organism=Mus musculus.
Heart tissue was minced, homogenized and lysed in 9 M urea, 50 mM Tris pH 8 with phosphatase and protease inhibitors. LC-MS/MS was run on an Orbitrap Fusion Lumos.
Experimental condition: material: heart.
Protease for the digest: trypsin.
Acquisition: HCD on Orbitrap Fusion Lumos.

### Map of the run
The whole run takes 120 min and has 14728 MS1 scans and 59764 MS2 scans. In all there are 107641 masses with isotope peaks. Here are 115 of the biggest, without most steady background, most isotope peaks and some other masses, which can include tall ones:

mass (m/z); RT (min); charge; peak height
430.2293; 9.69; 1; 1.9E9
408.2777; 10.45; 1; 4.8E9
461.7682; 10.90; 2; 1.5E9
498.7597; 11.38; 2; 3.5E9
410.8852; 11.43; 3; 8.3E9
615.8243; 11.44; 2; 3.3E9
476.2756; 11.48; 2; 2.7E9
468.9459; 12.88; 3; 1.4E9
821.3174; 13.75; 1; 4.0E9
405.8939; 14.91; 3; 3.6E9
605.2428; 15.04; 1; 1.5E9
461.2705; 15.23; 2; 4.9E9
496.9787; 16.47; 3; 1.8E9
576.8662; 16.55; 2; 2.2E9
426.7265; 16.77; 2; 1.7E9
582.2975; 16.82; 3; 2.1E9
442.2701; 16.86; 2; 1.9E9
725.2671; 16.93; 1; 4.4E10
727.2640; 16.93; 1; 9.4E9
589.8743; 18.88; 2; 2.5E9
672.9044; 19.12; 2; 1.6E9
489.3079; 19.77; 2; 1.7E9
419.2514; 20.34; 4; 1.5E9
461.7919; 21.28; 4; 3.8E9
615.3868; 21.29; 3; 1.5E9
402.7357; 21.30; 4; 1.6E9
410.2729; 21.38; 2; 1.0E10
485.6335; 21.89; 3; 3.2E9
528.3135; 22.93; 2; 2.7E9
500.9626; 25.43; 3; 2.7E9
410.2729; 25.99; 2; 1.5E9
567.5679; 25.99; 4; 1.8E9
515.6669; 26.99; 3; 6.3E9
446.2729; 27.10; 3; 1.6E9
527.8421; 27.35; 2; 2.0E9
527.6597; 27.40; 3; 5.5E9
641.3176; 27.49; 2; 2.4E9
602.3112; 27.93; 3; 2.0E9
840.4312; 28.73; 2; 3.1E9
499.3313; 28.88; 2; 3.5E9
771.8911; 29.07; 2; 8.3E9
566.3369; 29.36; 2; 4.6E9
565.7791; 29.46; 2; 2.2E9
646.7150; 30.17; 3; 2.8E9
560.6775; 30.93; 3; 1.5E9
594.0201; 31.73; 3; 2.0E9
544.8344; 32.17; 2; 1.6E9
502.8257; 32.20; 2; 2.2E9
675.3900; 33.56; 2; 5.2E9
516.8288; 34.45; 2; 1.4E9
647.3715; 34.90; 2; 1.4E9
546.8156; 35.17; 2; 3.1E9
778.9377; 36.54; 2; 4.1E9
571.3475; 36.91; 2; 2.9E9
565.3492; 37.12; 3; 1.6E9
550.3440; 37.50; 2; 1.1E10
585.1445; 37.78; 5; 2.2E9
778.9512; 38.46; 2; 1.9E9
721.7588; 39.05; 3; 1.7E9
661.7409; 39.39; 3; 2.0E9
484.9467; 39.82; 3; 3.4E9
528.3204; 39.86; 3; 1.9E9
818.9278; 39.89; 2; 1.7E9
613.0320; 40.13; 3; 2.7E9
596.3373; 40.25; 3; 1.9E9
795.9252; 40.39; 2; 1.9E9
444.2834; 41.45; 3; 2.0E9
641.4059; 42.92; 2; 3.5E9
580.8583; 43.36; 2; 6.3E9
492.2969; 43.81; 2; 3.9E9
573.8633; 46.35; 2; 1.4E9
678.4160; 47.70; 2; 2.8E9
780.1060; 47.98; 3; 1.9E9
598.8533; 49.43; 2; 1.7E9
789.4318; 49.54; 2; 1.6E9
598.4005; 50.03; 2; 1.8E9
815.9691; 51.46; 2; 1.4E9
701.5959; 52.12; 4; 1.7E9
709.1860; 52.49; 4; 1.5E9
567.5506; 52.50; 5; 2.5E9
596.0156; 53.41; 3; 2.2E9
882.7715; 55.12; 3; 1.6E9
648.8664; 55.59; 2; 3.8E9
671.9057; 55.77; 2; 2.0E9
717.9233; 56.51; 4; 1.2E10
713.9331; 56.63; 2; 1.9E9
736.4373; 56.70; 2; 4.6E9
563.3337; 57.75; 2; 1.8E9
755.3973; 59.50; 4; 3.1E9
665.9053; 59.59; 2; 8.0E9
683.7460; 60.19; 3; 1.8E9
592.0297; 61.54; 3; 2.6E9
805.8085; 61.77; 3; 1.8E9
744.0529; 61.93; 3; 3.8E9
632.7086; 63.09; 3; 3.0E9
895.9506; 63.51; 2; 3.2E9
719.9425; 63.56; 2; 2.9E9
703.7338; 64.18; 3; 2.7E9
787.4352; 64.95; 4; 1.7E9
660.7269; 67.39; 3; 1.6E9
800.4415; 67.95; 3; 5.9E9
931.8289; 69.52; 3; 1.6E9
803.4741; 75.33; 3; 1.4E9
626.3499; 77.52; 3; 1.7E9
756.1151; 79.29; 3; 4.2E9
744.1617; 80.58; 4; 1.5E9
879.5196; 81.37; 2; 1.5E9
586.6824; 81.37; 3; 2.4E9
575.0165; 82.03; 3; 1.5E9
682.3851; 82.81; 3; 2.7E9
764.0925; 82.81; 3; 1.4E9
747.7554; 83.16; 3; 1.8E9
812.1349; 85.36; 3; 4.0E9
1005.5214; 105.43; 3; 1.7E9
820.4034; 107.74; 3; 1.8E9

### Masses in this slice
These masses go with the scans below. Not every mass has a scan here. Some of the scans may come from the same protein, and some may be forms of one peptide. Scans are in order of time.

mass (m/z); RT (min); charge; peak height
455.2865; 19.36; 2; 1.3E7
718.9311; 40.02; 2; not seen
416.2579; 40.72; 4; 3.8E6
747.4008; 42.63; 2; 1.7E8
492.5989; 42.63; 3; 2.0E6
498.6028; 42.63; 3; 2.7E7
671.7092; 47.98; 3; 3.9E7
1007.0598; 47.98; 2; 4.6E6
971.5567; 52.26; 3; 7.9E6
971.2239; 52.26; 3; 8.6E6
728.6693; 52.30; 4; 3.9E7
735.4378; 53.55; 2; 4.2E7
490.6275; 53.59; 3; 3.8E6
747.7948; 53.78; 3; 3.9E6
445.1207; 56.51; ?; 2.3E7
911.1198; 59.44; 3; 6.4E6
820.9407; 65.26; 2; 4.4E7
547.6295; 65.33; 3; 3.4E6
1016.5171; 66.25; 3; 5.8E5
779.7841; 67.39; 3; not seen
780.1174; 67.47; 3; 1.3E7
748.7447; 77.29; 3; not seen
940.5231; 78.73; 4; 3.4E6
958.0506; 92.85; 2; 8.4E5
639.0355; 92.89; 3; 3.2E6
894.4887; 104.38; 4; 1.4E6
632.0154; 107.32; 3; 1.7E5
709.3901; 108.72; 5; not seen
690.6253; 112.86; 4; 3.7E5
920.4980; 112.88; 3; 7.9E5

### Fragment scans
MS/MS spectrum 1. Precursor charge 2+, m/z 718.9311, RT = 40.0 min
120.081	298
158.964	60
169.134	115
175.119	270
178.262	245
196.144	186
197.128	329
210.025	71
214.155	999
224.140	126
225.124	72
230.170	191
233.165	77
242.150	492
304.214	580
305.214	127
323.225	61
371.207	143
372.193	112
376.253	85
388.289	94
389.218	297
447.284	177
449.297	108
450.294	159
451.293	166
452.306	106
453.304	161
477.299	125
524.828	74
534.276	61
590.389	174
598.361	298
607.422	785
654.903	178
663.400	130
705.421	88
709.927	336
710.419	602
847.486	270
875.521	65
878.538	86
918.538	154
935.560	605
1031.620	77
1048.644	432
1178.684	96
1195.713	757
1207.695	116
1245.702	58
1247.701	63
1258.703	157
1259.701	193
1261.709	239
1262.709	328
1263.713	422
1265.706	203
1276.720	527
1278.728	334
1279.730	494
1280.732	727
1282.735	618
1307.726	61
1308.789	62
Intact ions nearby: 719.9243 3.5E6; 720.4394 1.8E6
Proposed peptides:
1. QIFLGGVDK(tmtpro)R: 0.99
From: ADP/ATP translocase 2 (Slc25a5, P51881)
Explained peaks: 175.119 y1+, 607.422 y2+, 878.538 y5+, 935.560 y6+, 1048.644 y7+, 524.828 y7++, 1195.713 y8+, 598.361 y8++, 1308.789 y9+, 654.903 y9++, 242.150 b2+, 389.218 b3+, 590.389 y2-NH3+, 705.421 y3-NH3+, 918.538 y6-NH3+, 1031.620 y7-NH3+, 1178.684 y8-NH3+, 224.140 b2-H2O+, 225.124 b2-NH3+, 371.207 b3-H2O+, 372.193 b3-NH3+, 214.155 a2+, 709.927 prec-H2O++, 710.419 prec-NH3++, 120.081 imm(F), 305.214 cleaved tag

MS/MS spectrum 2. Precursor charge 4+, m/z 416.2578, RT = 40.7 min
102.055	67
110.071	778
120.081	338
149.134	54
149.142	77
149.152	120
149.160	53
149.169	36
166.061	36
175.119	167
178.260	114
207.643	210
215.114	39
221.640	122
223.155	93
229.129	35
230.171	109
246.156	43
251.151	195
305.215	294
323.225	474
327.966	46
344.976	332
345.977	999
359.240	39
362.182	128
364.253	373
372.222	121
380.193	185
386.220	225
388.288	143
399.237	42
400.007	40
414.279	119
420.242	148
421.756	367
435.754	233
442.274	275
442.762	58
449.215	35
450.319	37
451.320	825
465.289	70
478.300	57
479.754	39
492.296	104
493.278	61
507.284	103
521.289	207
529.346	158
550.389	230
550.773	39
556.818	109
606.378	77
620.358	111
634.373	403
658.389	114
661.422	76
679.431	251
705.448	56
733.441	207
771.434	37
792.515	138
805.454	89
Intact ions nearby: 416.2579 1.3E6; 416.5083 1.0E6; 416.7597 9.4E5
Proposed peptides:
1. (tmtpro)-VSELHLEVK(tmtpro): 0.99
From: Protein kinase C and casein kinase substrate in neurons protein 2 (Pacsin2, Q9WVE8)
Explained peaks: 451.320 y1+, 550.389 y2+, 679.431 y3+, 792.515 y4+, 465.289 y5++, 620.358 b3+, 733.441 b4+, 435.754 b5++, 492.296 b6++, 556.818 b7++, 661.422 y3-H2O+, 705.448 a4+, 362.182 internal ELH-H2O, 380.193 internal ELH, 493.278 internal ELHL, 102.055 imm(E), 110.071 imm(H), 305.215 cleaved tag
Likely also present: (tmtpro)-HFEGLIAR (3+, m/z 416.25): 175.119 y1+, 246.156 y2+, 359.240 y3+, 529.346 y5+, 658.389 y6+, 805.454 y7+

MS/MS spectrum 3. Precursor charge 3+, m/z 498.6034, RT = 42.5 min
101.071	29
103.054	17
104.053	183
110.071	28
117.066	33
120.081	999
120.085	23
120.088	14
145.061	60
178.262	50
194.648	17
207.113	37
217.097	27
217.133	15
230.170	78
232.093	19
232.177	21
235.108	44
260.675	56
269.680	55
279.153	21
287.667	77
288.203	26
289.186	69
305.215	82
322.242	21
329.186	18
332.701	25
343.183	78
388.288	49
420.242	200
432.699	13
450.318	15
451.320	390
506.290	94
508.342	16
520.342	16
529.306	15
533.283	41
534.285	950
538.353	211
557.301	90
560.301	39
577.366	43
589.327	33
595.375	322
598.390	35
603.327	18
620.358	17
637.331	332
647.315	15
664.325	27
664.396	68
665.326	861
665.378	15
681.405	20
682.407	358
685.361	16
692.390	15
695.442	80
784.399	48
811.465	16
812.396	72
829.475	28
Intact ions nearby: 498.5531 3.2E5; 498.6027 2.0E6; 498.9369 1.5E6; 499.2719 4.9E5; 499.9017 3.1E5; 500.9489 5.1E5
Proposed peptides:
1. (tmtpro)-DNMFSGSK(tmtpro): 0.99
From: Glucose-6-phosphate isomerase (Gpi, P06745)
Explained peaks: 451.320 y1+, 538.353 y2+, 269.680 y2++, 595.375 y3+, 682.407 y4+, 829.475 y5+, 420.242 b1+, 534.285 b2+, 665.326 b3+, 812.396 b4+, 520.342 y2-H2O+, 260.675 y2-H2O++, 577.366 y3-H2O+, 289.186 y3-H2O++, 664.396 y4-H2O+, 665.378 y4-NH3+, 332.701 y4-H2O++, 811.465 y5-H2O+, 647.315 b3-H2O+, 506.290 a2+, 637.331 a3+, 784.399 a4+, 117.066 internal SG-CO, 145.061 internal SG, 207.113 internal FS-CO, 217.097 internal FS-H2O, 232.093 internal SGS, 235.108 internal FS, 104.053 imm(M), 120.081 imm(F), 305.215 cleaved tag

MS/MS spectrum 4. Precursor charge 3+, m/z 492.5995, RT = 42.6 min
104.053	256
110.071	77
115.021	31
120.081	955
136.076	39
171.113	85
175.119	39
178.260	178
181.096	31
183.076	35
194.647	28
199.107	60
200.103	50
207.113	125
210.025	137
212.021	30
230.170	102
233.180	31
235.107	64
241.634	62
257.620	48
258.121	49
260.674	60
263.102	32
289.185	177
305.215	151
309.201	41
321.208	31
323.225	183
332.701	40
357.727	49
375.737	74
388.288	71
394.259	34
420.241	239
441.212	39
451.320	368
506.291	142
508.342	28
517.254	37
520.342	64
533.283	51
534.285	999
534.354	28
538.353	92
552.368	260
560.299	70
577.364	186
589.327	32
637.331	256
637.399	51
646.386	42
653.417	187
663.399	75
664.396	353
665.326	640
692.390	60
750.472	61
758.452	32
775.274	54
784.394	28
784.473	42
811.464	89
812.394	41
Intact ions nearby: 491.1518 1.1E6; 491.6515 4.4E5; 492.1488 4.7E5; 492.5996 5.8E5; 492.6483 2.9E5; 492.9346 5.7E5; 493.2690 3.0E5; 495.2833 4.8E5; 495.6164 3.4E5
Against scan 3, this peptide measures about 18.01 Da lighter. Recurring here: that scan's b1+, b2+, b3+, b4+ and y1+. Shifted by that mass, divided by the ion's charge: scan 3's y2+ to 520.342, y2++ to 260.674, y3+ to 577.364, y4+ to 664.396, y5+ to 811.464.
Proposed peptides:
1. (tmtpro)-DNMFSGS(-h2o)K(tmtpro): 0.75
2. (tmtpro)-DNMFS(-h2o)GSK(tmtpro): 0.15
3. none of these: 0.10
From: Glucose-6-phosphate isomerase (Gpi, P06745)
Explained peaks for the first candidate: 451.320 y1+, 520.342 y2+, 260.674 y2++, 577.364 y3+, 289.185 y3++, 664.396 y4+, 332.701 y4++, 811.464 y5+, 420.241 b1+, 534.285 b2+, 665.326 b3+, 812.394 b4+, 646.386 y4-H2O+, 517.254 b2-NH3+, 506.291 a2+, 637.331 a3+, 784.394 a4+, 207.113 internal FS-CO, 235.107 internal FS, 104.053 imm(M), 120.081 imm(F), 305.215 cleaved tag

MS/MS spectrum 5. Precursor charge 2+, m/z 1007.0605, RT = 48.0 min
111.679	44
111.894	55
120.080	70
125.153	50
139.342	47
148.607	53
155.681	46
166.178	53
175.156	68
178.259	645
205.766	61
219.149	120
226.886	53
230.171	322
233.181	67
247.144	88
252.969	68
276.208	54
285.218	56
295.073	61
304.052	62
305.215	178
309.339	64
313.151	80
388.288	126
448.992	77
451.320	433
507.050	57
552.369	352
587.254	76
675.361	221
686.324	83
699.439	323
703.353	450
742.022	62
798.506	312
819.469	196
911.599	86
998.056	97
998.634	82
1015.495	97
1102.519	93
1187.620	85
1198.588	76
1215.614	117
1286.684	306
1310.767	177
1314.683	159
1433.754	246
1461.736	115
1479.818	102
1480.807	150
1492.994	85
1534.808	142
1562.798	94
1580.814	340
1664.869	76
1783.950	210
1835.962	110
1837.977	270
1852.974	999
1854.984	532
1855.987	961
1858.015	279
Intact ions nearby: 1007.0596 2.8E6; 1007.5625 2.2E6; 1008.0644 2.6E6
Proposed peptides:
1. VFEGNRPTNSIVFTK(tmtpro): 0.99
From: Glucose-6-phosphate isomerase (Gpi, P06745)
Explained peaks: 451.320 y1+, 552.369 y2+, 699.439 y3+, 798.506 y4+, 911.599 y5+, 1310.767 y9+, 819.469 y12++, 247.144 b2+, 703.353 b6+, 1015.495 b9+, 1215.614 b11+, 1314.683 b12+, 1562.798 b14+, 686.324 b6-NH3+, 1198.588 b11-NH3+, 219.149 a2+, 675.361 a6+, 1187.620 a11+, 1286.684 a12+, 1534.808 a14+, 998.056 prec-H2O++, 313.151 internal PTN, 120.080 imm(F), 305.215 cleaved tag

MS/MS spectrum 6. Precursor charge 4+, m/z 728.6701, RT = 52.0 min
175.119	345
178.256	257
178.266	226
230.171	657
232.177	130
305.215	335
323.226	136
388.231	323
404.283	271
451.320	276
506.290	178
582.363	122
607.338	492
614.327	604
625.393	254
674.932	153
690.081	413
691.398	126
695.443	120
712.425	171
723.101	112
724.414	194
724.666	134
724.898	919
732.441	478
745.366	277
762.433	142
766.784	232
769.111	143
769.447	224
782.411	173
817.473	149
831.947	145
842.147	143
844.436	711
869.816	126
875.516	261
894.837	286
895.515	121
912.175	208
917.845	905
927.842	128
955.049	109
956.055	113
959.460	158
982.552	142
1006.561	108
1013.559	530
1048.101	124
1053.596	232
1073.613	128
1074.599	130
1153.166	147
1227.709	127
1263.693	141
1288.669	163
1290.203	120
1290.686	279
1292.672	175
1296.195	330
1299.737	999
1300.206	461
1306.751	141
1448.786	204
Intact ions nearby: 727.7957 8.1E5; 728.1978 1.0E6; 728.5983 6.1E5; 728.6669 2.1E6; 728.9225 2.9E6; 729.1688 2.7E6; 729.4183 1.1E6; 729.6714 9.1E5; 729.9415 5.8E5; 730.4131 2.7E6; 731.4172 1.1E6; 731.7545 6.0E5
Proposed peptides:
1. (tmtpro)-SNTPIK(tmtpro)VDGK(tmtpro)DVMPEVNR: 0.99
From: Glucose-6-phosphate isomerase (Gpi, P06745)
Explained peaks: 175.119 y1+, 388.231 y3+, 614.327 y5+, 745.366 y6+, 844.436 y7+, 959.460 y8+, 1448.786 y10+, 724.898 y10++, 782.411 y11++, 831.947 y12++, 1048.101 y13++, 1153.166 y15++, 769.111 y15+++, 506.290 b2+, 607.338 b3+, 817.473 b5+, 625.393 b6++, 674.932 b7++, 732.441 b8++, 690.081 b11+++, 723.101 b12+++, 766.784 b13+++, 842.147 b15+++, 724.414 prec-NH3++++, 305.215 cleaved tag, 724.666 prec-NH3++++ M+1, 769.447 y15+++ M+1

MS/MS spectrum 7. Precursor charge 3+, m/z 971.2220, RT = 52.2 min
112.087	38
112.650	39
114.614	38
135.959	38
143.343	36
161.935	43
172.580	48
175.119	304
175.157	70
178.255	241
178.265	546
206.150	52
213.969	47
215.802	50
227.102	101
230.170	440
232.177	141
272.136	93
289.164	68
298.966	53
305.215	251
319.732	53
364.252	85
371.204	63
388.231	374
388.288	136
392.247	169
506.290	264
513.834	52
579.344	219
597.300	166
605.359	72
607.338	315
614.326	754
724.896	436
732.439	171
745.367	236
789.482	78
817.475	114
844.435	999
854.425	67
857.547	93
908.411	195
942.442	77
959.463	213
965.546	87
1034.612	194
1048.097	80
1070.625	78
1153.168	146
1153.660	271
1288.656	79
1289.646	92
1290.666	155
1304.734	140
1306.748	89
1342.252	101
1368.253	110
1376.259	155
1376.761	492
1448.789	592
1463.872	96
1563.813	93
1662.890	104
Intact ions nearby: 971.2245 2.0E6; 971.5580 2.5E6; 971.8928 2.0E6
Same neutral mass as scan 6, in a different charge state and at about the same time. Recurring here: scan 6's y5+, y6+, y7+, y8+, y10+, y10++, y13++ and y15++.
Proposed peptides:
1. (tmtpro)-SNTPIK(tmtpro)VDGK(tmtpro)DVMPEVNR: 0.99
From: Glucose-6-phosphate isomerase (Gpi, P06745)
Explained peaks: 175.119 y1+, 289.164 y2+, 388.231 y3+, 614.326 y5+, 745.367 y6+, 844.435 y7+, 959.463 y8+, 1448.789 y10+, 724.896 y10++, 1563.813 y11+, 1662.890 y12+, 1048.097 y13++, 1153.168 y15++, 392.247 b1+, 506.290 b2+, 607.338 b3+, 817.475 b5+, 1463.872 b8+, 732.439 b8++, 1034.612 b11++, 272.136 y2-NH3+, 371.204 y3-NH3+, 597.300 y5-NH3+, 942.442 y8-NH3+, 364.252 a1+, 579.344 a3+, 789.482 a5+, 965.546 prec-NH3+++, 227.102 internal PE, 605.359 internal DGK(tmtpro), 857.547 internal PIK(tmtpro)VD, 112.087 imm(R-NH3), 305.215 cleaved tag, 1153.660 y15++ M+1

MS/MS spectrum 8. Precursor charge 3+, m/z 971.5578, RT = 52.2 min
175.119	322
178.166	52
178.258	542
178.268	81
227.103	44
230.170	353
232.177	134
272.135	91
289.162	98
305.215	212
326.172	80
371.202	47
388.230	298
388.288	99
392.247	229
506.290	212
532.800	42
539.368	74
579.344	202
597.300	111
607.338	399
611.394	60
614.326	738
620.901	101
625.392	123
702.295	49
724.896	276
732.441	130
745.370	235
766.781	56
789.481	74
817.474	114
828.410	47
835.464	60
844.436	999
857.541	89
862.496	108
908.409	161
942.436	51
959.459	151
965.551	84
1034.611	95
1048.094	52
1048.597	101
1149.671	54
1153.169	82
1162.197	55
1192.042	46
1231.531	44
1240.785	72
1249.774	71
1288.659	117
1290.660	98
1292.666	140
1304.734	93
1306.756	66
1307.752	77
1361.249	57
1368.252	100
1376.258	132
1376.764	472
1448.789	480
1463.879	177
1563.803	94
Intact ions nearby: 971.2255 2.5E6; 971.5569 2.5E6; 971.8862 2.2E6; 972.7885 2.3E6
Proposed peptides:
1. (tmtpro)-SNTPIK(tmtpro)VDGK(tmtpro)DVMPEVNR picked at isotope +1: 0.99
From: Glucose-6-phosphate isomerase (Gpi, P06745)
Explained peaks: 175.119 y1+, 289.162 y2+, 388.230 y3+, 614.326 y5+, 745.370 y6+, 844.436 y7+, 959.459 y8+, 1448.789 y10+, 724.896 y10++, 1563.803 y11+, 1048.094 y13++, 1153.169 y15++, 392.247 b1+, 506.290 b2+, 607.338 b3+, 817.474 b5+, 1249.774 b6+, 625.392 b6++, 1463.879 b8+, 732.441 b8++, 1034.611 b11++, 1149.671 b13++, 272.135 y2-NH3+, 371.202 y3-NH3+, 597.300 y5-NH3+, 942.436 y8-NH3+, 579.344 a3+, 789.481 a5+, 965.551 prec-NH3+++, 227.103 internal PE, 326.172 internal PEV, 857.541 internal PIK(tmtpro)VD, 305.215 cleaved tag, 1048.597 y13++ M+1

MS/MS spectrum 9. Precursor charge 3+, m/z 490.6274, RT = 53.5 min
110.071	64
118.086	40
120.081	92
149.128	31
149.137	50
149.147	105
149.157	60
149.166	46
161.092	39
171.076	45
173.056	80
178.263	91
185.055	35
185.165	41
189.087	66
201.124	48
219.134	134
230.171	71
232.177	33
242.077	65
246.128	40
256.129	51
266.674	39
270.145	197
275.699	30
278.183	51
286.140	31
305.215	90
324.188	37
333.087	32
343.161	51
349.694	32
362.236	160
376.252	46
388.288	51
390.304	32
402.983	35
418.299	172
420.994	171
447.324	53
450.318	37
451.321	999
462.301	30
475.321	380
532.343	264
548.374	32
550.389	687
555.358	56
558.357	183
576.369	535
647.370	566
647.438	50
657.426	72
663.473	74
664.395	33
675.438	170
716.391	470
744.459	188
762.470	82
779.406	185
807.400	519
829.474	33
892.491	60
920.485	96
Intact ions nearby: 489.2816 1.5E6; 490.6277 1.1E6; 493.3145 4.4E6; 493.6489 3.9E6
Proposed peptides:
1. (tmtpro)-GLGDC(cam)LVK(tmtpro): 0.99
From: ADP/ATP translocase 2 (Slc25a5, P51881)
Explained peaks: 451.321 y1+, 550.389 y2+, 275.699 y2++, 663.473 y3+, 362.236 b1+, 475.321 b2+, 532.343 b3+, 647.370 b4+, 807.400 b5+, 920.485 b6+, 447.324 a2+, 779.406 a5+, 892.491 a6+, 173.056 internal GD, 286.140 internal LGD, 333.087 internal GDC(cam), 305.215 cleaved tag

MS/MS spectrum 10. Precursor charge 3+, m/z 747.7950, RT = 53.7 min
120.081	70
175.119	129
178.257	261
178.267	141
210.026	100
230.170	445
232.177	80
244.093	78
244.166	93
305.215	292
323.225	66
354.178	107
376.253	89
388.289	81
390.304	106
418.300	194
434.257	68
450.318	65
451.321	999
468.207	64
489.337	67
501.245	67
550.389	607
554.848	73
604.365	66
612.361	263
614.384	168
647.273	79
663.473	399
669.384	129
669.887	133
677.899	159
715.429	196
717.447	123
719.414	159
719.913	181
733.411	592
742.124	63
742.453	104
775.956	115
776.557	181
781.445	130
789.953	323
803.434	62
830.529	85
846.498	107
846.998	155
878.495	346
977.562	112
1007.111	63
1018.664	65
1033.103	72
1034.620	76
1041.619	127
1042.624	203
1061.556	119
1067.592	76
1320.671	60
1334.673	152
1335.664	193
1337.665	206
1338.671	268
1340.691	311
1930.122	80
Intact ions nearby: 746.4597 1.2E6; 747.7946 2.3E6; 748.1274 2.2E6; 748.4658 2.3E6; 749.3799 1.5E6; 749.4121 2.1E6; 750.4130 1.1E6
Proposed peptides:
1. (tmtpro)-IK(tmtpro)EEDNQLIVK(tmtpro): 0.99
From: CD82 antigen (Cd82, P40237)
Explained peaks: 451.321 y1+, 550.389 y2+, 663.473 y3+, 776.557 y4+, 1018.664 y6+, 418.300 b1+, 554.848 b4++, 612.361 b5++, 669.384 b6++, 733.411 b7++, 789.953 b8++, 846.498 b9++, 781.445 b8-NH3++, 390.304 a1+, 742.124 prec-NH3+++, 305.215 cleaved tag, 669.887 b6++ M+1, 742.453 prec-NH3+++ M+1, 846.998 b9++ M+1

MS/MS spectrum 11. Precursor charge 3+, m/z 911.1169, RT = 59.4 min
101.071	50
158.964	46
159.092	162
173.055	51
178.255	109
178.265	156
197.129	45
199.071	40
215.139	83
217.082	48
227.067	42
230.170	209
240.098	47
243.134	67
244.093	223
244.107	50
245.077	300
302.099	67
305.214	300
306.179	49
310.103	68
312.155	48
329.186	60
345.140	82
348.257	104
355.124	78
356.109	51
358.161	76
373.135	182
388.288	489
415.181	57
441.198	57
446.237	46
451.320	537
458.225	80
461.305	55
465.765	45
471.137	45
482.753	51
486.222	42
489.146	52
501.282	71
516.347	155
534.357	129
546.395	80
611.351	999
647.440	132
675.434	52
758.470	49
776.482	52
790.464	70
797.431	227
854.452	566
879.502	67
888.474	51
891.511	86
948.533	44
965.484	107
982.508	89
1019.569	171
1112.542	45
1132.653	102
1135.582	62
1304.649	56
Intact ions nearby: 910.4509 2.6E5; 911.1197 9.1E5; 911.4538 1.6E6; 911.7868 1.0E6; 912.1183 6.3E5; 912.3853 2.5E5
Proposed peptides:
1. AGDELTK(tmtpro)IEDEDEQGWC(cam)K(tmtpro): 0.99
From: Protein kinase C and casein kinase substrate in neurons protein 2 (Pacsin2, Q9WVE8)
Explained peaks: 451.320 y1+, 611.351 y2+, 306.179 y2++, 797.431 y3+, 854.452 y4+, 982.508 y5+, 244.093 b3+, 373.135 b4+, 486.222 b5+, 1019.569 b7+, 1132.653 b8+, 965.484 y5-NH3+, 355.124 b4-H2O+, 501.282 b7-H2O++, 101.071 a2+, 345.140 a4+, 458.225 a5+, 173.055 internal GD, 197.129 internal LT-H2O, 215.139 internal LT, 217.082 internal DE-CO, 227.067 internal DE-H2O, 243.134 internal EL, 244.107 internal GW, 245.077 internal DE, 302.099 internal GDE, 358.161 internal DEL, 415.181 internal GDEL, 489.146 internal EDED, 516.347 internal TK(tmtpro)-H2O, 534.357 internal TK(tmtpro), 546.395 internal K(tmtpro)I, 647.440 internal LTK(tmtpro), 675.434 internal K(tmtpro)IE, 776.482 internal ELTK(tmtpro), 790.464 internal K(tmtpro)IED, 159.092 imm(W), 305.214 cleaved tag

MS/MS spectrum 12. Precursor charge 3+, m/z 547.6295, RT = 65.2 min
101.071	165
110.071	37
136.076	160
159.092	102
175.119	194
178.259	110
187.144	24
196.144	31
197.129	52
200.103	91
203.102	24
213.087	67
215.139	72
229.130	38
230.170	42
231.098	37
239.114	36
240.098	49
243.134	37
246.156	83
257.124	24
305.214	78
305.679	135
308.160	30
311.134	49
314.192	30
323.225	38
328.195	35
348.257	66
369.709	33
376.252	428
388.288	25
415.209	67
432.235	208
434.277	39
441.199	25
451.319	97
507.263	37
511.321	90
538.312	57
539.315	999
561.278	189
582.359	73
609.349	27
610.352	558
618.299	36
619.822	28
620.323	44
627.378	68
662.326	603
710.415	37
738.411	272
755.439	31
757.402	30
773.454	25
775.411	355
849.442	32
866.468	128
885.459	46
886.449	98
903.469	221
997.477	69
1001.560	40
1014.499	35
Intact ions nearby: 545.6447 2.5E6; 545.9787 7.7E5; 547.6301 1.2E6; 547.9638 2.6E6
Proposed peptides:
1. (tmtpro)-AYAQQLTEWAR: 0.99
From: Protein kinase C and casein kinase substrate in neurons protein 2 (Pacsin2, Q9WVE8)
Explained peaks: 175.119 y1+, 246.156 y2+, 432.235 y3+, 561.278 y4+, 662.326 y5+, 775.411 y6+, 903.469 y7+, 376.252 b1+, 539.315 b2+, 610.352 b3+, 738.411 b4+, 866.468 b5+, 229.130 y2-NH3+, 415.209 y3-NH3+, 757.402 y6-H2O+, 885.459 y7-H2O+, 886.449 y7-NH3+, 1014.499 y8-NH3+, 507.263 y8-H2O++, 849.442 b5-NH3+, 348.257 a1+, 511.321 a2+, 582.359 a3+, 710.415 a4+, 187.144 internal LT-CO, 197.129 internal LT-H2O, 200.103 internal AQ, 203.102 internal TE-CO, 213.087 internal TE-H2O, 215.139 internal LT, 231.098 internal TE, 257.124 internal QQ, 101.071 imm(Q), 136.076 imm(Y), 159.092 imm(W), 305.214 cleaved tag

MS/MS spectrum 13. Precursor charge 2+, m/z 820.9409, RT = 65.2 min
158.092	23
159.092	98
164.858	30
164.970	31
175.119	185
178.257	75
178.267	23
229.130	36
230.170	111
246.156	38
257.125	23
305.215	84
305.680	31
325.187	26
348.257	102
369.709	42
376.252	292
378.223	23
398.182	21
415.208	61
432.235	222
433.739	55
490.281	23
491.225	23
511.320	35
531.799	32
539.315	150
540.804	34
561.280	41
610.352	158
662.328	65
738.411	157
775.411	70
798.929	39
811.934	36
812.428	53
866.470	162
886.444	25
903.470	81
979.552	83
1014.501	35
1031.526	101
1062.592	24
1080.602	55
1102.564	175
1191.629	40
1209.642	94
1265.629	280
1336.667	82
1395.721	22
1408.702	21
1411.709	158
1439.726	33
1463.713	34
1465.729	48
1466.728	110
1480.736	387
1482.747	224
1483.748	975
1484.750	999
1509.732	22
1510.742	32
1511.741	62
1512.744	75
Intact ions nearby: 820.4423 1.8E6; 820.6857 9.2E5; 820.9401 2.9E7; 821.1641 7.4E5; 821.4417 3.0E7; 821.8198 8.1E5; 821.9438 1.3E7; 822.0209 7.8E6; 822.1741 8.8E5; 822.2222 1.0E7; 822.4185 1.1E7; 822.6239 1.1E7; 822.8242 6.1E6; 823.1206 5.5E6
Same neutral mass as scan 12, at another charge and at about the same time. The peaks in common include scan 12's b5+, y1+, y2+, y3+, y4+, y5+, y6+ and y7+.
Proposed peptides:
1. (tmtpro)-AYAQQLTEWAR: 0.99
From: Protein kinase C and casein kinase substrate in neurons protein 2 (Pacsin2, Q9WVE8)
Explained peaks: 175.119 y1+, 246.156 y2+, 432.235 y3+, 561.280 y4+, 662.328 y5+, 775.411 y6+, 903.470 y7+, 1031.526 y8+, 1102.564 y9+, 1265.629 y10+, 376.252 b1+, 539.315 b2+, 610.352 b3+, 738.411 b4+, 866.470 b5+, 979.552 b6+, 1080.602 b7+, 1209.642 b8+, 1395.721 b9+, 158.092 y1-NH3+, 229.130 y2-NH3+, 415.208 y3-NH3+, 886.444 y7-NH3+, 1014.501 y8-NH3+, 1062.592 b7-H2O+, 1191.629 b8-H2O+, 348.257 a1+, 511.320 a2+, 811.934 prec-H2O++, 812.428 prec-NH3++, 257.125 internal QQ, 491.225 internal YAQQ, 159.092 imm(W), 305.215 cleaved tag

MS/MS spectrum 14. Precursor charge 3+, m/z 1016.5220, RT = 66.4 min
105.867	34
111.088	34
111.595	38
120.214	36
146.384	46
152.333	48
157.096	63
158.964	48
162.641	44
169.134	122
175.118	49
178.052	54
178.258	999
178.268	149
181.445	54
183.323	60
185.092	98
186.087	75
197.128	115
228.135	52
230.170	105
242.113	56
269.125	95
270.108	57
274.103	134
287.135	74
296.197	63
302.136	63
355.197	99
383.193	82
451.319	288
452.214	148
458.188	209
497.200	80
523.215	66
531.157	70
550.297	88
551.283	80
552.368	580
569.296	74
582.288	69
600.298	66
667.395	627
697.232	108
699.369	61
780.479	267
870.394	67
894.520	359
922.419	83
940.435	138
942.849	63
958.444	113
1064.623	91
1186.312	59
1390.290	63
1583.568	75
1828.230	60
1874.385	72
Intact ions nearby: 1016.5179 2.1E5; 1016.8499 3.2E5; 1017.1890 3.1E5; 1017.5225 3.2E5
Proposed peptides:
1. QGTLSVDGEAPVVGESPSGTDGLNLDTK(tmtpro): 0.90
From: Agrin (Agrn, A2ASQ1)
Explained peaks: 451.319 y1+, 552.368 y2+, 667.395 y3+, 780.479 y4+, 894.520 y5+, 1064.623 y7+, 186.087 b2+, 287.135 b3+, 958.444 b10+, 269.125 b3-H2O+, 270.108 b3-NH3+, 383.193 b4-NH3+, 569.296 b6-NH3+, 940.435 b10-H2O+, 157.096 internal VG, 169.134 internal PV-CO, 185.092 internal SP, 197.128 internal PV, 228.135 internal LN, 242.113 internal PSG, 274.103 internal GES, 296.197 internal PVV, 302.136 internal SVD, 458.188 internal PSGTD

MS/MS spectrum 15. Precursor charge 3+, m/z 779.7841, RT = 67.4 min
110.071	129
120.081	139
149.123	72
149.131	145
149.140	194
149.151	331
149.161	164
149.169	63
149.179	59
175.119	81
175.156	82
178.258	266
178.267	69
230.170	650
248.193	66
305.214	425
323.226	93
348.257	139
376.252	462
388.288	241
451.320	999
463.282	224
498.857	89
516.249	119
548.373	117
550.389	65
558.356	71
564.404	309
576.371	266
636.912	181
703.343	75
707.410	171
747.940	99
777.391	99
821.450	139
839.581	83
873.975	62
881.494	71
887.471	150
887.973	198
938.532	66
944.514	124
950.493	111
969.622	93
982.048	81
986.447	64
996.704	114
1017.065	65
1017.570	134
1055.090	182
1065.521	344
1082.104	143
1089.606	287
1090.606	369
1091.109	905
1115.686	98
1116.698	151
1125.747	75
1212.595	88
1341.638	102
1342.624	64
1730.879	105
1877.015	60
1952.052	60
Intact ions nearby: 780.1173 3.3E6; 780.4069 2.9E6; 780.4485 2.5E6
Proposed peptides:
1. (tmtpro)-ASLMNEDFEK(tmtpro)IK(tmtpro): 0.99
From: Protein kinase C and casein kinase substrate in neurons protein 2 (Pacsin2, Q9WVE8)
Explained peaks: 451.320 y1+, 564.404 y2+, 996.704 y3+, 498.857 y3++, 1125.747 y4+, 636.912 y5++, 881.494 y9++, 376.252 b1+, 463.282 b2+, 576.371 b3+, 707.410 b4+, 821.450 b5+, 950.493 b6+, 1065.521 b7+, 1212.595 b8+, 1341.638 b9+, 887.471 b10++, 558.356 b3-H2O+, 348.257 a1+, 548.373 a3+, 120.081 imm(F), 305.214 cleaved tag, 887.973 b10++ M+1

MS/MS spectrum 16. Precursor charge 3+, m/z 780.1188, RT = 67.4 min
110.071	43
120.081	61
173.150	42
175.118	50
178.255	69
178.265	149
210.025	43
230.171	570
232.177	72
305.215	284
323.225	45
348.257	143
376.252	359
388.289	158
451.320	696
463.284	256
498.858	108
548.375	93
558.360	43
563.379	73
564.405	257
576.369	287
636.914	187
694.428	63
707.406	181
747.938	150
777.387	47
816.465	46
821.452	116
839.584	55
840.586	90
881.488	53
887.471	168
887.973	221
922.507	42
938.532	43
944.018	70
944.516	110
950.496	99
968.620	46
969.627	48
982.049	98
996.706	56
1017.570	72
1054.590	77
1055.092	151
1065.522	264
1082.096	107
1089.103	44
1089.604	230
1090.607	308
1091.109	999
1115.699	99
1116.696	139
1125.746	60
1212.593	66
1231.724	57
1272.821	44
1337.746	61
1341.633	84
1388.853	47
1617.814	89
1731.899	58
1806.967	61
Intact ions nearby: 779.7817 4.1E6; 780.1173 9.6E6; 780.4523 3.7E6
Proposed peptides:
1. (tmtpro)-ASLMNEDFEK(tmtpro)IK(tmtpro) picked at isotope +1: 0.99
From: Protein kinase C and casein kinase substrate in neurons protein 2 (Pacsin2, Q9WVE8)
Explained peaks: 451.320 y1+, 564.405 y2+, 996.706 y3+, 498.858 y3++, 1125.746 y4+, 563.379 y4++, 1272.821 y5+, 636.914 y5++, 694.428 y6++, 881.488 y9++, 376.252 b1+, 463.284 b2+, 576.369 b3+, 707.406 b4+, 821.452 b5+, 950.496 b6+, 1065.522 b7+, 1212.593 b8+, 1341.633 b9+, 887.471 b10++, 944.018 b11++, 558.360 b3-H2O+, 348.257 a1+, 548.375 a3+, 120.081 imm(F), 305.215 cleaved tag, 887.973 b10++ M+1, 944.516 b11++ M+1

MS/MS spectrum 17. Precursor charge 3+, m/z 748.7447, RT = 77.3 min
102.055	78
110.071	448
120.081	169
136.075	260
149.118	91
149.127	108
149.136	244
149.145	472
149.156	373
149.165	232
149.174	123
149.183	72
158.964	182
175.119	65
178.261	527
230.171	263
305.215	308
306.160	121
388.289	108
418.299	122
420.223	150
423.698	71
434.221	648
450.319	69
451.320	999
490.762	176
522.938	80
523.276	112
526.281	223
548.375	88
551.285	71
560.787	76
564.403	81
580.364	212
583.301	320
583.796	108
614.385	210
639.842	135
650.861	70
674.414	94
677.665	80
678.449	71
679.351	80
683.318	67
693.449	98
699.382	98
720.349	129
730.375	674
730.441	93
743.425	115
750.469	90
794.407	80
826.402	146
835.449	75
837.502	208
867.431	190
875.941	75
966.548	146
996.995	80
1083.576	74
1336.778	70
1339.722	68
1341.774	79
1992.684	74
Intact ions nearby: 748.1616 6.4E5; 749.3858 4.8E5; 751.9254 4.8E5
Proposed peptides:
1. (tmtpro)-FYDHLANLEGSLEK(tmtpro): 0.98
From: NFX1-type zinc finger-containing protein 1 (Znfx1, Q8R151)
Explained peaks: 451.320 y1+, 580.364 y2+, 693.449 y3+, 837.502 y5+, 966.548 y6+, 730.375 b3+, 867.431 b4+, 434.221 b4++, 490.762 b5++, 526.281 b6++, 583.301 b7++, 639.842 b8++, 102.055 imm(E), 110.071 imm(H), 120.081 imm(F), 136.075 imm(Y), 305.215 cleaved tag

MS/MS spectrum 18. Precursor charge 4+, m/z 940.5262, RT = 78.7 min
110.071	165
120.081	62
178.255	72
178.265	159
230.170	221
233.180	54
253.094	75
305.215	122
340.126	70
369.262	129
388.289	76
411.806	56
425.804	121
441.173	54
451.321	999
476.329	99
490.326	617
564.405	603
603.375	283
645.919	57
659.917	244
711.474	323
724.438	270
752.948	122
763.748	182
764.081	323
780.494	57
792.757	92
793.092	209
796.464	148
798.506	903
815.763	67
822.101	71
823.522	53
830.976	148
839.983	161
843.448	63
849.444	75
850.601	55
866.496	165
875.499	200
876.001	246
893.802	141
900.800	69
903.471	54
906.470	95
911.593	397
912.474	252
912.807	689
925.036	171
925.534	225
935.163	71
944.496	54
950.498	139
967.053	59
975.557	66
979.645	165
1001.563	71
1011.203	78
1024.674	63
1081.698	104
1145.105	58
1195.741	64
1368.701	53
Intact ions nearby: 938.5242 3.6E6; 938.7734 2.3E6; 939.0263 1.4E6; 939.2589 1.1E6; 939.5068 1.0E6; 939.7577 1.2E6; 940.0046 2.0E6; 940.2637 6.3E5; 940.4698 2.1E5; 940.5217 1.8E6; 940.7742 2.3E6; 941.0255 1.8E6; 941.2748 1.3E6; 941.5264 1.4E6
Proposed peptides:
1. (tmtpro)-K(tmtpro)IEPELEGSSAVTSHDSSTNGLISFIK(tmtpro): 0.99
From: Glucose-6-phosphate isomerase (Gpi, P06745)
Explained peaks: 451.321 y1+, 564.405 y2+, 711.474 y3+, 798.506 y4+, 911.593 y5+, 1024.674 y6+, 1081.698 y7+, 1195.741 y8+, 369.262 b1++, 850.601 b2+, 425.804 b2++, 979.645 b3+, 490.326 b3++, 603.375 b5++, 659.917 b6++, 724.438 b7++, 752.948 b8++, 796.464 b9++, 839.983 b10++, 875.499 b11++, 925.036 b12++, 975.557 b13++, 763.748 b16+++, 792.757 b17+++, 912.474 b21+++, 780.494 y4-H2O+, 830.976 b10-H2O++, 866.496 b11-H2O++, 967.053 b13-NH3++, 253.094 internal HD, 340.126 internal SHD, 441.173 internal TSHD, 110.071 imm(H), 120.081 imm(F), 305.215 cleaved tag, 764.081 b16+++ M+1, 793.092 b17+++ M+1, 876.001 b11++ M+1, 912.807 b21+++ M+1, 925.534 b12++ M+1

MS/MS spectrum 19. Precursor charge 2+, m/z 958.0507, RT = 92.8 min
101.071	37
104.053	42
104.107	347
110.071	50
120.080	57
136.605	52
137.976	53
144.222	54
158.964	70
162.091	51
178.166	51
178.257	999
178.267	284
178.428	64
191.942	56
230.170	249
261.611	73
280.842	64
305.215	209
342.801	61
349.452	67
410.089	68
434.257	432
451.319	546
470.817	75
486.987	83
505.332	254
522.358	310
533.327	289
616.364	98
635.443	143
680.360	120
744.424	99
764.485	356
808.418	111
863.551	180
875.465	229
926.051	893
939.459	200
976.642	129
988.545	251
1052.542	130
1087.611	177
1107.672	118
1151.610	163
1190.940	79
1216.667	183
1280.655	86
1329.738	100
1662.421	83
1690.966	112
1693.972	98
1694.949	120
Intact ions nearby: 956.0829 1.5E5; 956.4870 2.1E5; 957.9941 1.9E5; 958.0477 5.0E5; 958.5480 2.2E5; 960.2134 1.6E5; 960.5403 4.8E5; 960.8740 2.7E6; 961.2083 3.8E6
Proposed peptides:
1. (tmtpro)-EVM(ox)QMLVELAK(tmtpro): 0.99
From: Glucose-6-phosphate isomerase (Gpi, P06745)
Explained peaks: 451.319 y1+, 522.358 y2+, 635.443 y3+, 764.485 y4+, 863.551 y5+, 976.642 y6+, 1107.672 y7+, 434.257 b1+, 533.327 b2+, 680.360 b3+, 808.418 b4+, 939.459 b5+, 1052.542 b6+, 1151.610 b7+, 1280.655 b8+, 616.364 b3-CH4SO+, 744.424 b4-CH4SO+, 875.465 b5-CH4SO+, 988.545 b6-CH4SO+, 1087.611 b7-CH4SO+, 1329.738 b9-CH4SO+, 505.332 a2+, 926.051 prec-CH4SO++, 101.071 imm(Q), 104.053 imm(M), 305.215 cleaved tag

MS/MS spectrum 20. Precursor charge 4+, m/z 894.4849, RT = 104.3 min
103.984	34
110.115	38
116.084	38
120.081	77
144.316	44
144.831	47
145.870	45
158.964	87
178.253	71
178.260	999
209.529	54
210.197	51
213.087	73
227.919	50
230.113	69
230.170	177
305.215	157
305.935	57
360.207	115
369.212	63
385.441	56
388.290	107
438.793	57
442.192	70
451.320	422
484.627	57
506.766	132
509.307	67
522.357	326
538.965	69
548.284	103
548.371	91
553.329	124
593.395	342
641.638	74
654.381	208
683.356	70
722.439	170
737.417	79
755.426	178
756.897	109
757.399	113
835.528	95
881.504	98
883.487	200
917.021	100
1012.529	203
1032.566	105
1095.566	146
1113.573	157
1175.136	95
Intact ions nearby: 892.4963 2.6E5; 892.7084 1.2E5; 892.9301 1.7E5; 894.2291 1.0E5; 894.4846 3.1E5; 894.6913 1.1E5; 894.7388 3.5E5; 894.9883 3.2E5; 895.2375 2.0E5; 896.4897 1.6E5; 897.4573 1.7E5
Proposed peptides:
1. (tmtpro)-TFTTQETITNAETAK(tmtpro)EW(diox)FLEAAK(tmtpro): 0.85
2. none of these: 0.15
From: Glucose-6-phosphate isomerase (Gpi, P06745)
Explained peaks: 451.320 y1+, 522.357 y2+, 593.395 y3+, 722.439 y4+, 835.528 y5+, 881.504 y9++, 917.021 y10++, 1175.136 y15++, 553.329 b2+, 654.381 b3+, 755.426 b4+, 883.487 b5+, 1012.529 b6+, 1113.573 b7+, 737.417 b4-H2O+, 1095.566 b7-H2O+, 230.113 internal TQ, 120.081 imm(F), 305.215 cleaved tag

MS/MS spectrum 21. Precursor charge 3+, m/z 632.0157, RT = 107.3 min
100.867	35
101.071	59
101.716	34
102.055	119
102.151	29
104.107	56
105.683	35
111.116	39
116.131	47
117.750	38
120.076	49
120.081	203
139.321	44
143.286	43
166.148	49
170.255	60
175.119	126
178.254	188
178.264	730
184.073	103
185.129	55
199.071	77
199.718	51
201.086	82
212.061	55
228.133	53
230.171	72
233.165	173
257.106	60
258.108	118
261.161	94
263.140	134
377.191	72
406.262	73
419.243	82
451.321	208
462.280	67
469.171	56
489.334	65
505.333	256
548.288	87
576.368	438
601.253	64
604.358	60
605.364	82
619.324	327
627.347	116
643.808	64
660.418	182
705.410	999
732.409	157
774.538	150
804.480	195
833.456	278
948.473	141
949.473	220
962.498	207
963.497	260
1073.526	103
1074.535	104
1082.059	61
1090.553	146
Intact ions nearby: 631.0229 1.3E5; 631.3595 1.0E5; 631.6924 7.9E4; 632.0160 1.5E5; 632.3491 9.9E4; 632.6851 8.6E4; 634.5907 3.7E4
Proposed peptides:
1. (tmtpro)-TVAEVQETLAEMIR: 0.99
From: Gem-associated protein 5 (Gemin5, Q8BX17)
Explained peaks: 175.119 y1+, 419.243 y3+, 548.288 y4+, 619.324 y5+, 732.409 y6+, 833.456 y7+, 962.498 y8+, 1090.553 y9+, 406.262 b1+, 505.333 b2+, 576.368 b3+, 705.410 b4+, 804.480 b5+, 1073.526 y9-NH3+, 185.129 internal LA, 201.086 internal AE, 228.133 internal VQ, 258.108 internal QE, 101.071 imm(Q), 102.055 imm(E), 1074.535 y9-NH3+ M+1

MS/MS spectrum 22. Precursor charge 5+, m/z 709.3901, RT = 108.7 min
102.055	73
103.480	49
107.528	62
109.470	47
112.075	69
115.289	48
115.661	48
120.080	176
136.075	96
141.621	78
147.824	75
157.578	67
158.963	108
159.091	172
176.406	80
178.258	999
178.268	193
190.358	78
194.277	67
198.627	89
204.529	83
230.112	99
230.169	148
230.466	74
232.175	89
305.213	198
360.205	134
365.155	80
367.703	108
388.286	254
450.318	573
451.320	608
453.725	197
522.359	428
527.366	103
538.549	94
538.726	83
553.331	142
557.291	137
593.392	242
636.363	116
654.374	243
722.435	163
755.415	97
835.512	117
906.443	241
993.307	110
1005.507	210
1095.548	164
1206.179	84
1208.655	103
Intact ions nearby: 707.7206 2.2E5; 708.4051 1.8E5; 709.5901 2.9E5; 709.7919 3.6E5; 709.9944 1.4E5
Against scan 20, this peptide measures about 32.00 Da lighter. Recurring here: that scan's b2+, b3+, b4+, y1+, y2+, y3+, y4+ and y5+.
Proposed peptides:
1. (tmtpro)-TFTTQETITNAETAK(tmtpro)EWFLEAAK(tmtpro): 0.90
From: Glucose-6-phosphate isomerase (Gpi, P06745)
Explained peaks: 451.320 y1+, 522.359 y2+, 593.392 y3+, 722.435 y4+, 835.512 y5+, 553.331 b2+, 654.374 b3+, 755.415 b4+, 636.363 b3-H2O+, 1095.548 b7-H2O+, 1208.655 b8-H2O+, 102.055 imm(E), 120.080 imm(F), 159.091 imm(W), 305.213 cleaved tag

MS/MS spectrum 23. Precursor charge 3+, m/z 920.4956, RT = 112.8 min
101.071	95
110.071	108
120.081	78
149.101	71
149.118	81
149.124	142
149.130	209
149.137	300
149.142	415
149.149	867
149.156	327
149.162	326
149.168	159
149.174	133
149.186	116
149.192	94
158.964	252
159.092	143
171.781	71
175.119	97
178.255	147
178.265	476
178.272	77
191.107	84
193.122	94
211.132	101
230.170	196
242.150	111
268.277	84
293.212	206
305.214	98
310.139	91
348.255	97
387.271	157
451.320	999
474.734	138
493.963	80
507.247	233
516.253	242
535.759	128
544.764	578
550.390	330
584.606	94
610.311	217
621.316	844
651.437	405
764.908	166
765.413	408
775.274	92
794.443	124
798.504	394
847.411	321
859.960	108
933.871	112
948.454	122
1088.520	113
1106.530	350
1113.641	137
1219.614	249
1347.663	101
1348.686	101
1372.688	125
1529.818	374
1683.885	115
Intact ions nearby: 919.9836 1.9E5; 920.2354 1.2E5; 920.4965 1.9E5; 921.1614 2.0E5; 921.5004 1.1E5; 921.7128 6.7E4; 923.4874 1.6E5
Proposed peptides:
1. (tmtpro)-GGSDPETTGIQIWSEVFTVK(tmtpro): 0.99
From: Atlastin-3 (Atl3, Q91YH5)
Explained peaks: 451.320 y1+, 550.390 y2+, 651.437 y3+, 798.504 y4+, 1113.641 y7+, 621.316 b4+, 847.411 b6+, 948.454 b7+, 1106.530 b9+, 1219.614 b10+, 1347.663 b11+, 1088.520 b9-H2O+, 101.071 imm(Q), 120.081 imm(F), 159.092 imm(W), 305.214 cleaved tag

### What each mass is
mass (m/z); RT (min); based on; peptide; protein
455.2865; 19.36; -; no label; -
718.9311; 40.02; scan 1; QIFLGGVDK(tmtpro)R; Slc25a5
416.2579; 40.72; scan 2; (tmtpro)-VSELHLEVK(tmtpro); Pacsin2
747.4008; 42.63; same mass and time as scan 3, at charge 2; (tmtpro)-DNMFSGSK(tmtpro); Gpi
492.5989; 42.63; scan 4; (tmtpro)-DNMFSGS(-h2o)K(tmtpro) (site uncertain); Gpi
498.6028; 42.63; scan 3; (tmtpro)-DNMFSGSK(tmtpro); Gpi
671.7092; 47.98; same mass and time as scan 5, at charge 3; VFEGNRPTNSIVFTK(tmtpro); Gpi
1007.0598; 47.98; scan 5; VFEGNRPTNSIVFTK(tmtpro); Gpi
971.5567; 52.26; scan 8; (tmtpro)-SNTPIK(tmtpro)VDGK(tmtpro)DVMPEVNR picked at isotope +1; Gpi
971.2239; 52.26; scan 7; (tmtpro)-SNTPIK(tmtpro)VDGK(tmtpro)DVMPEVNR; Gpi
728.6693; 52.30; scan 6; (tmtpro)-SNTPIK(tmtpro)VDGK(tmtpro)DVMPEVNR; Gpi
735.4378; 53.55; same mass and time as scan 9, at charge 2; (tmtpro)-GLGDC(cam)LVK(tmtpro); Slc25a5
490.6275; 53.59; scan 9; (tmtpro)-GLGDC(cam)LVK(tmtpro); Slc25a5
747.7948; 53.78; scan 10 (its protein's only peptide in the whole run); (tmtpro)-IK(tmtpro)EEDNQLIVK(tmtpro); Cd82 (rests on one peptide)
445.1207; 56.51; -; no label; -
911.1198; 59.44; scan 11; AGDELTK(tmtpro)IEDEDEQGWC(cam)K(tmtpro); Pacsin2
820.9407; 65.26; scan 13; (tmtpro)-AYAQQLTEWAR; Pacsin2
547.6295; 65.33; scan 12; (tmtpro)-AYAQQLTEWAR; Pacsin2
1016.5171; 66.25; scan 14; QGTLSVDGEAPVVGESPSGTDGLNLDTK(tmtpro); Agrn
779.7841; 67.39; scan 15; (tmtpro)-ASLMNEDFEK(tmtpro)IK(tmtpro); Pacsin2
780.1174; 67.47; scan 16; (tmtpro)-ASLMNEDFEK(tmtpro)IK(tmtpro) picked at isotope +1; Pacsin2
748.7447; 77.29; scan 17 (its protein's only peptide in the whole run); (tmtpro)-FYDHLANLEGSLEK(tmtpro); Znfx1 (rests on one peptide)
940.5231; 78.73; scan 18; (tmtpro)-K(tmtpro)IEPELEGSSAVTSHDSSTNGLISFIK(tmtpro); Gpi
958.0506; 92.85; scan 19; (tmtpro)-EVM(ox)QMLVELAK(tmtpro); Gpi
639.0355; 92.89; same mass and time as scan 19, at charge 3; (tmtpro)-EVM(ox)QMLVELAK(tmtpro); Gpi
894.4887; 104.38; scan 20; (tmtpro)-TFTTQETITNAETAK(tmtpro)EW(diox)FLEAAK(tmtpro); Gpi
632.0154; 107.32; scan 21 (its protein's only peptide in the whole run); (tmtpro)-TVAEVQETLAEMIR; Gemin5 (rests on one peptide)
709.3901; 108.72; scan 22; (tmtpro)-TFTTQETITNAETAK(tmtpro)EWFLEAAK(tmtpro); Gpi
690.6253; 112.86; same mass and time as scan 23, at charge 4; (tmtpro)-GGSDPETTGIQIWSEVFTVK(tmtpro); Atl3
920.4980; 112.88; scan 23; (tmtpro)-GGSDPETTGIQIWSEVFTVK(tmtpro); Atl3

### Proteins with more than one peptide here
- Scans 1 and 9: 2 peptides of ADP/ATP translocase 2 (Slc25a5, P51881). These scans cover residues 97-106 and 156-163 of its 298 residues.
- Scans 2, 11, 12, 13, 15 and 16: 4 peptides of Protein kinase C and casein kinase substrate in neurons protein 2 (Pacsin2, Q9WVE8). These scans cover residues 54-64, 93-113 and 449-466 of its 486 residues.
- Scans 3, 4, 5, 6, 7, 8, 18, 19, 20 and 22: 6 peptides of Glucose-6-phosphate isomerase (Gpi, P06745). These scans cover residues 63-73, 82-89, 107-124, 212-234, 467-481 and 524-550 of its 558 residues.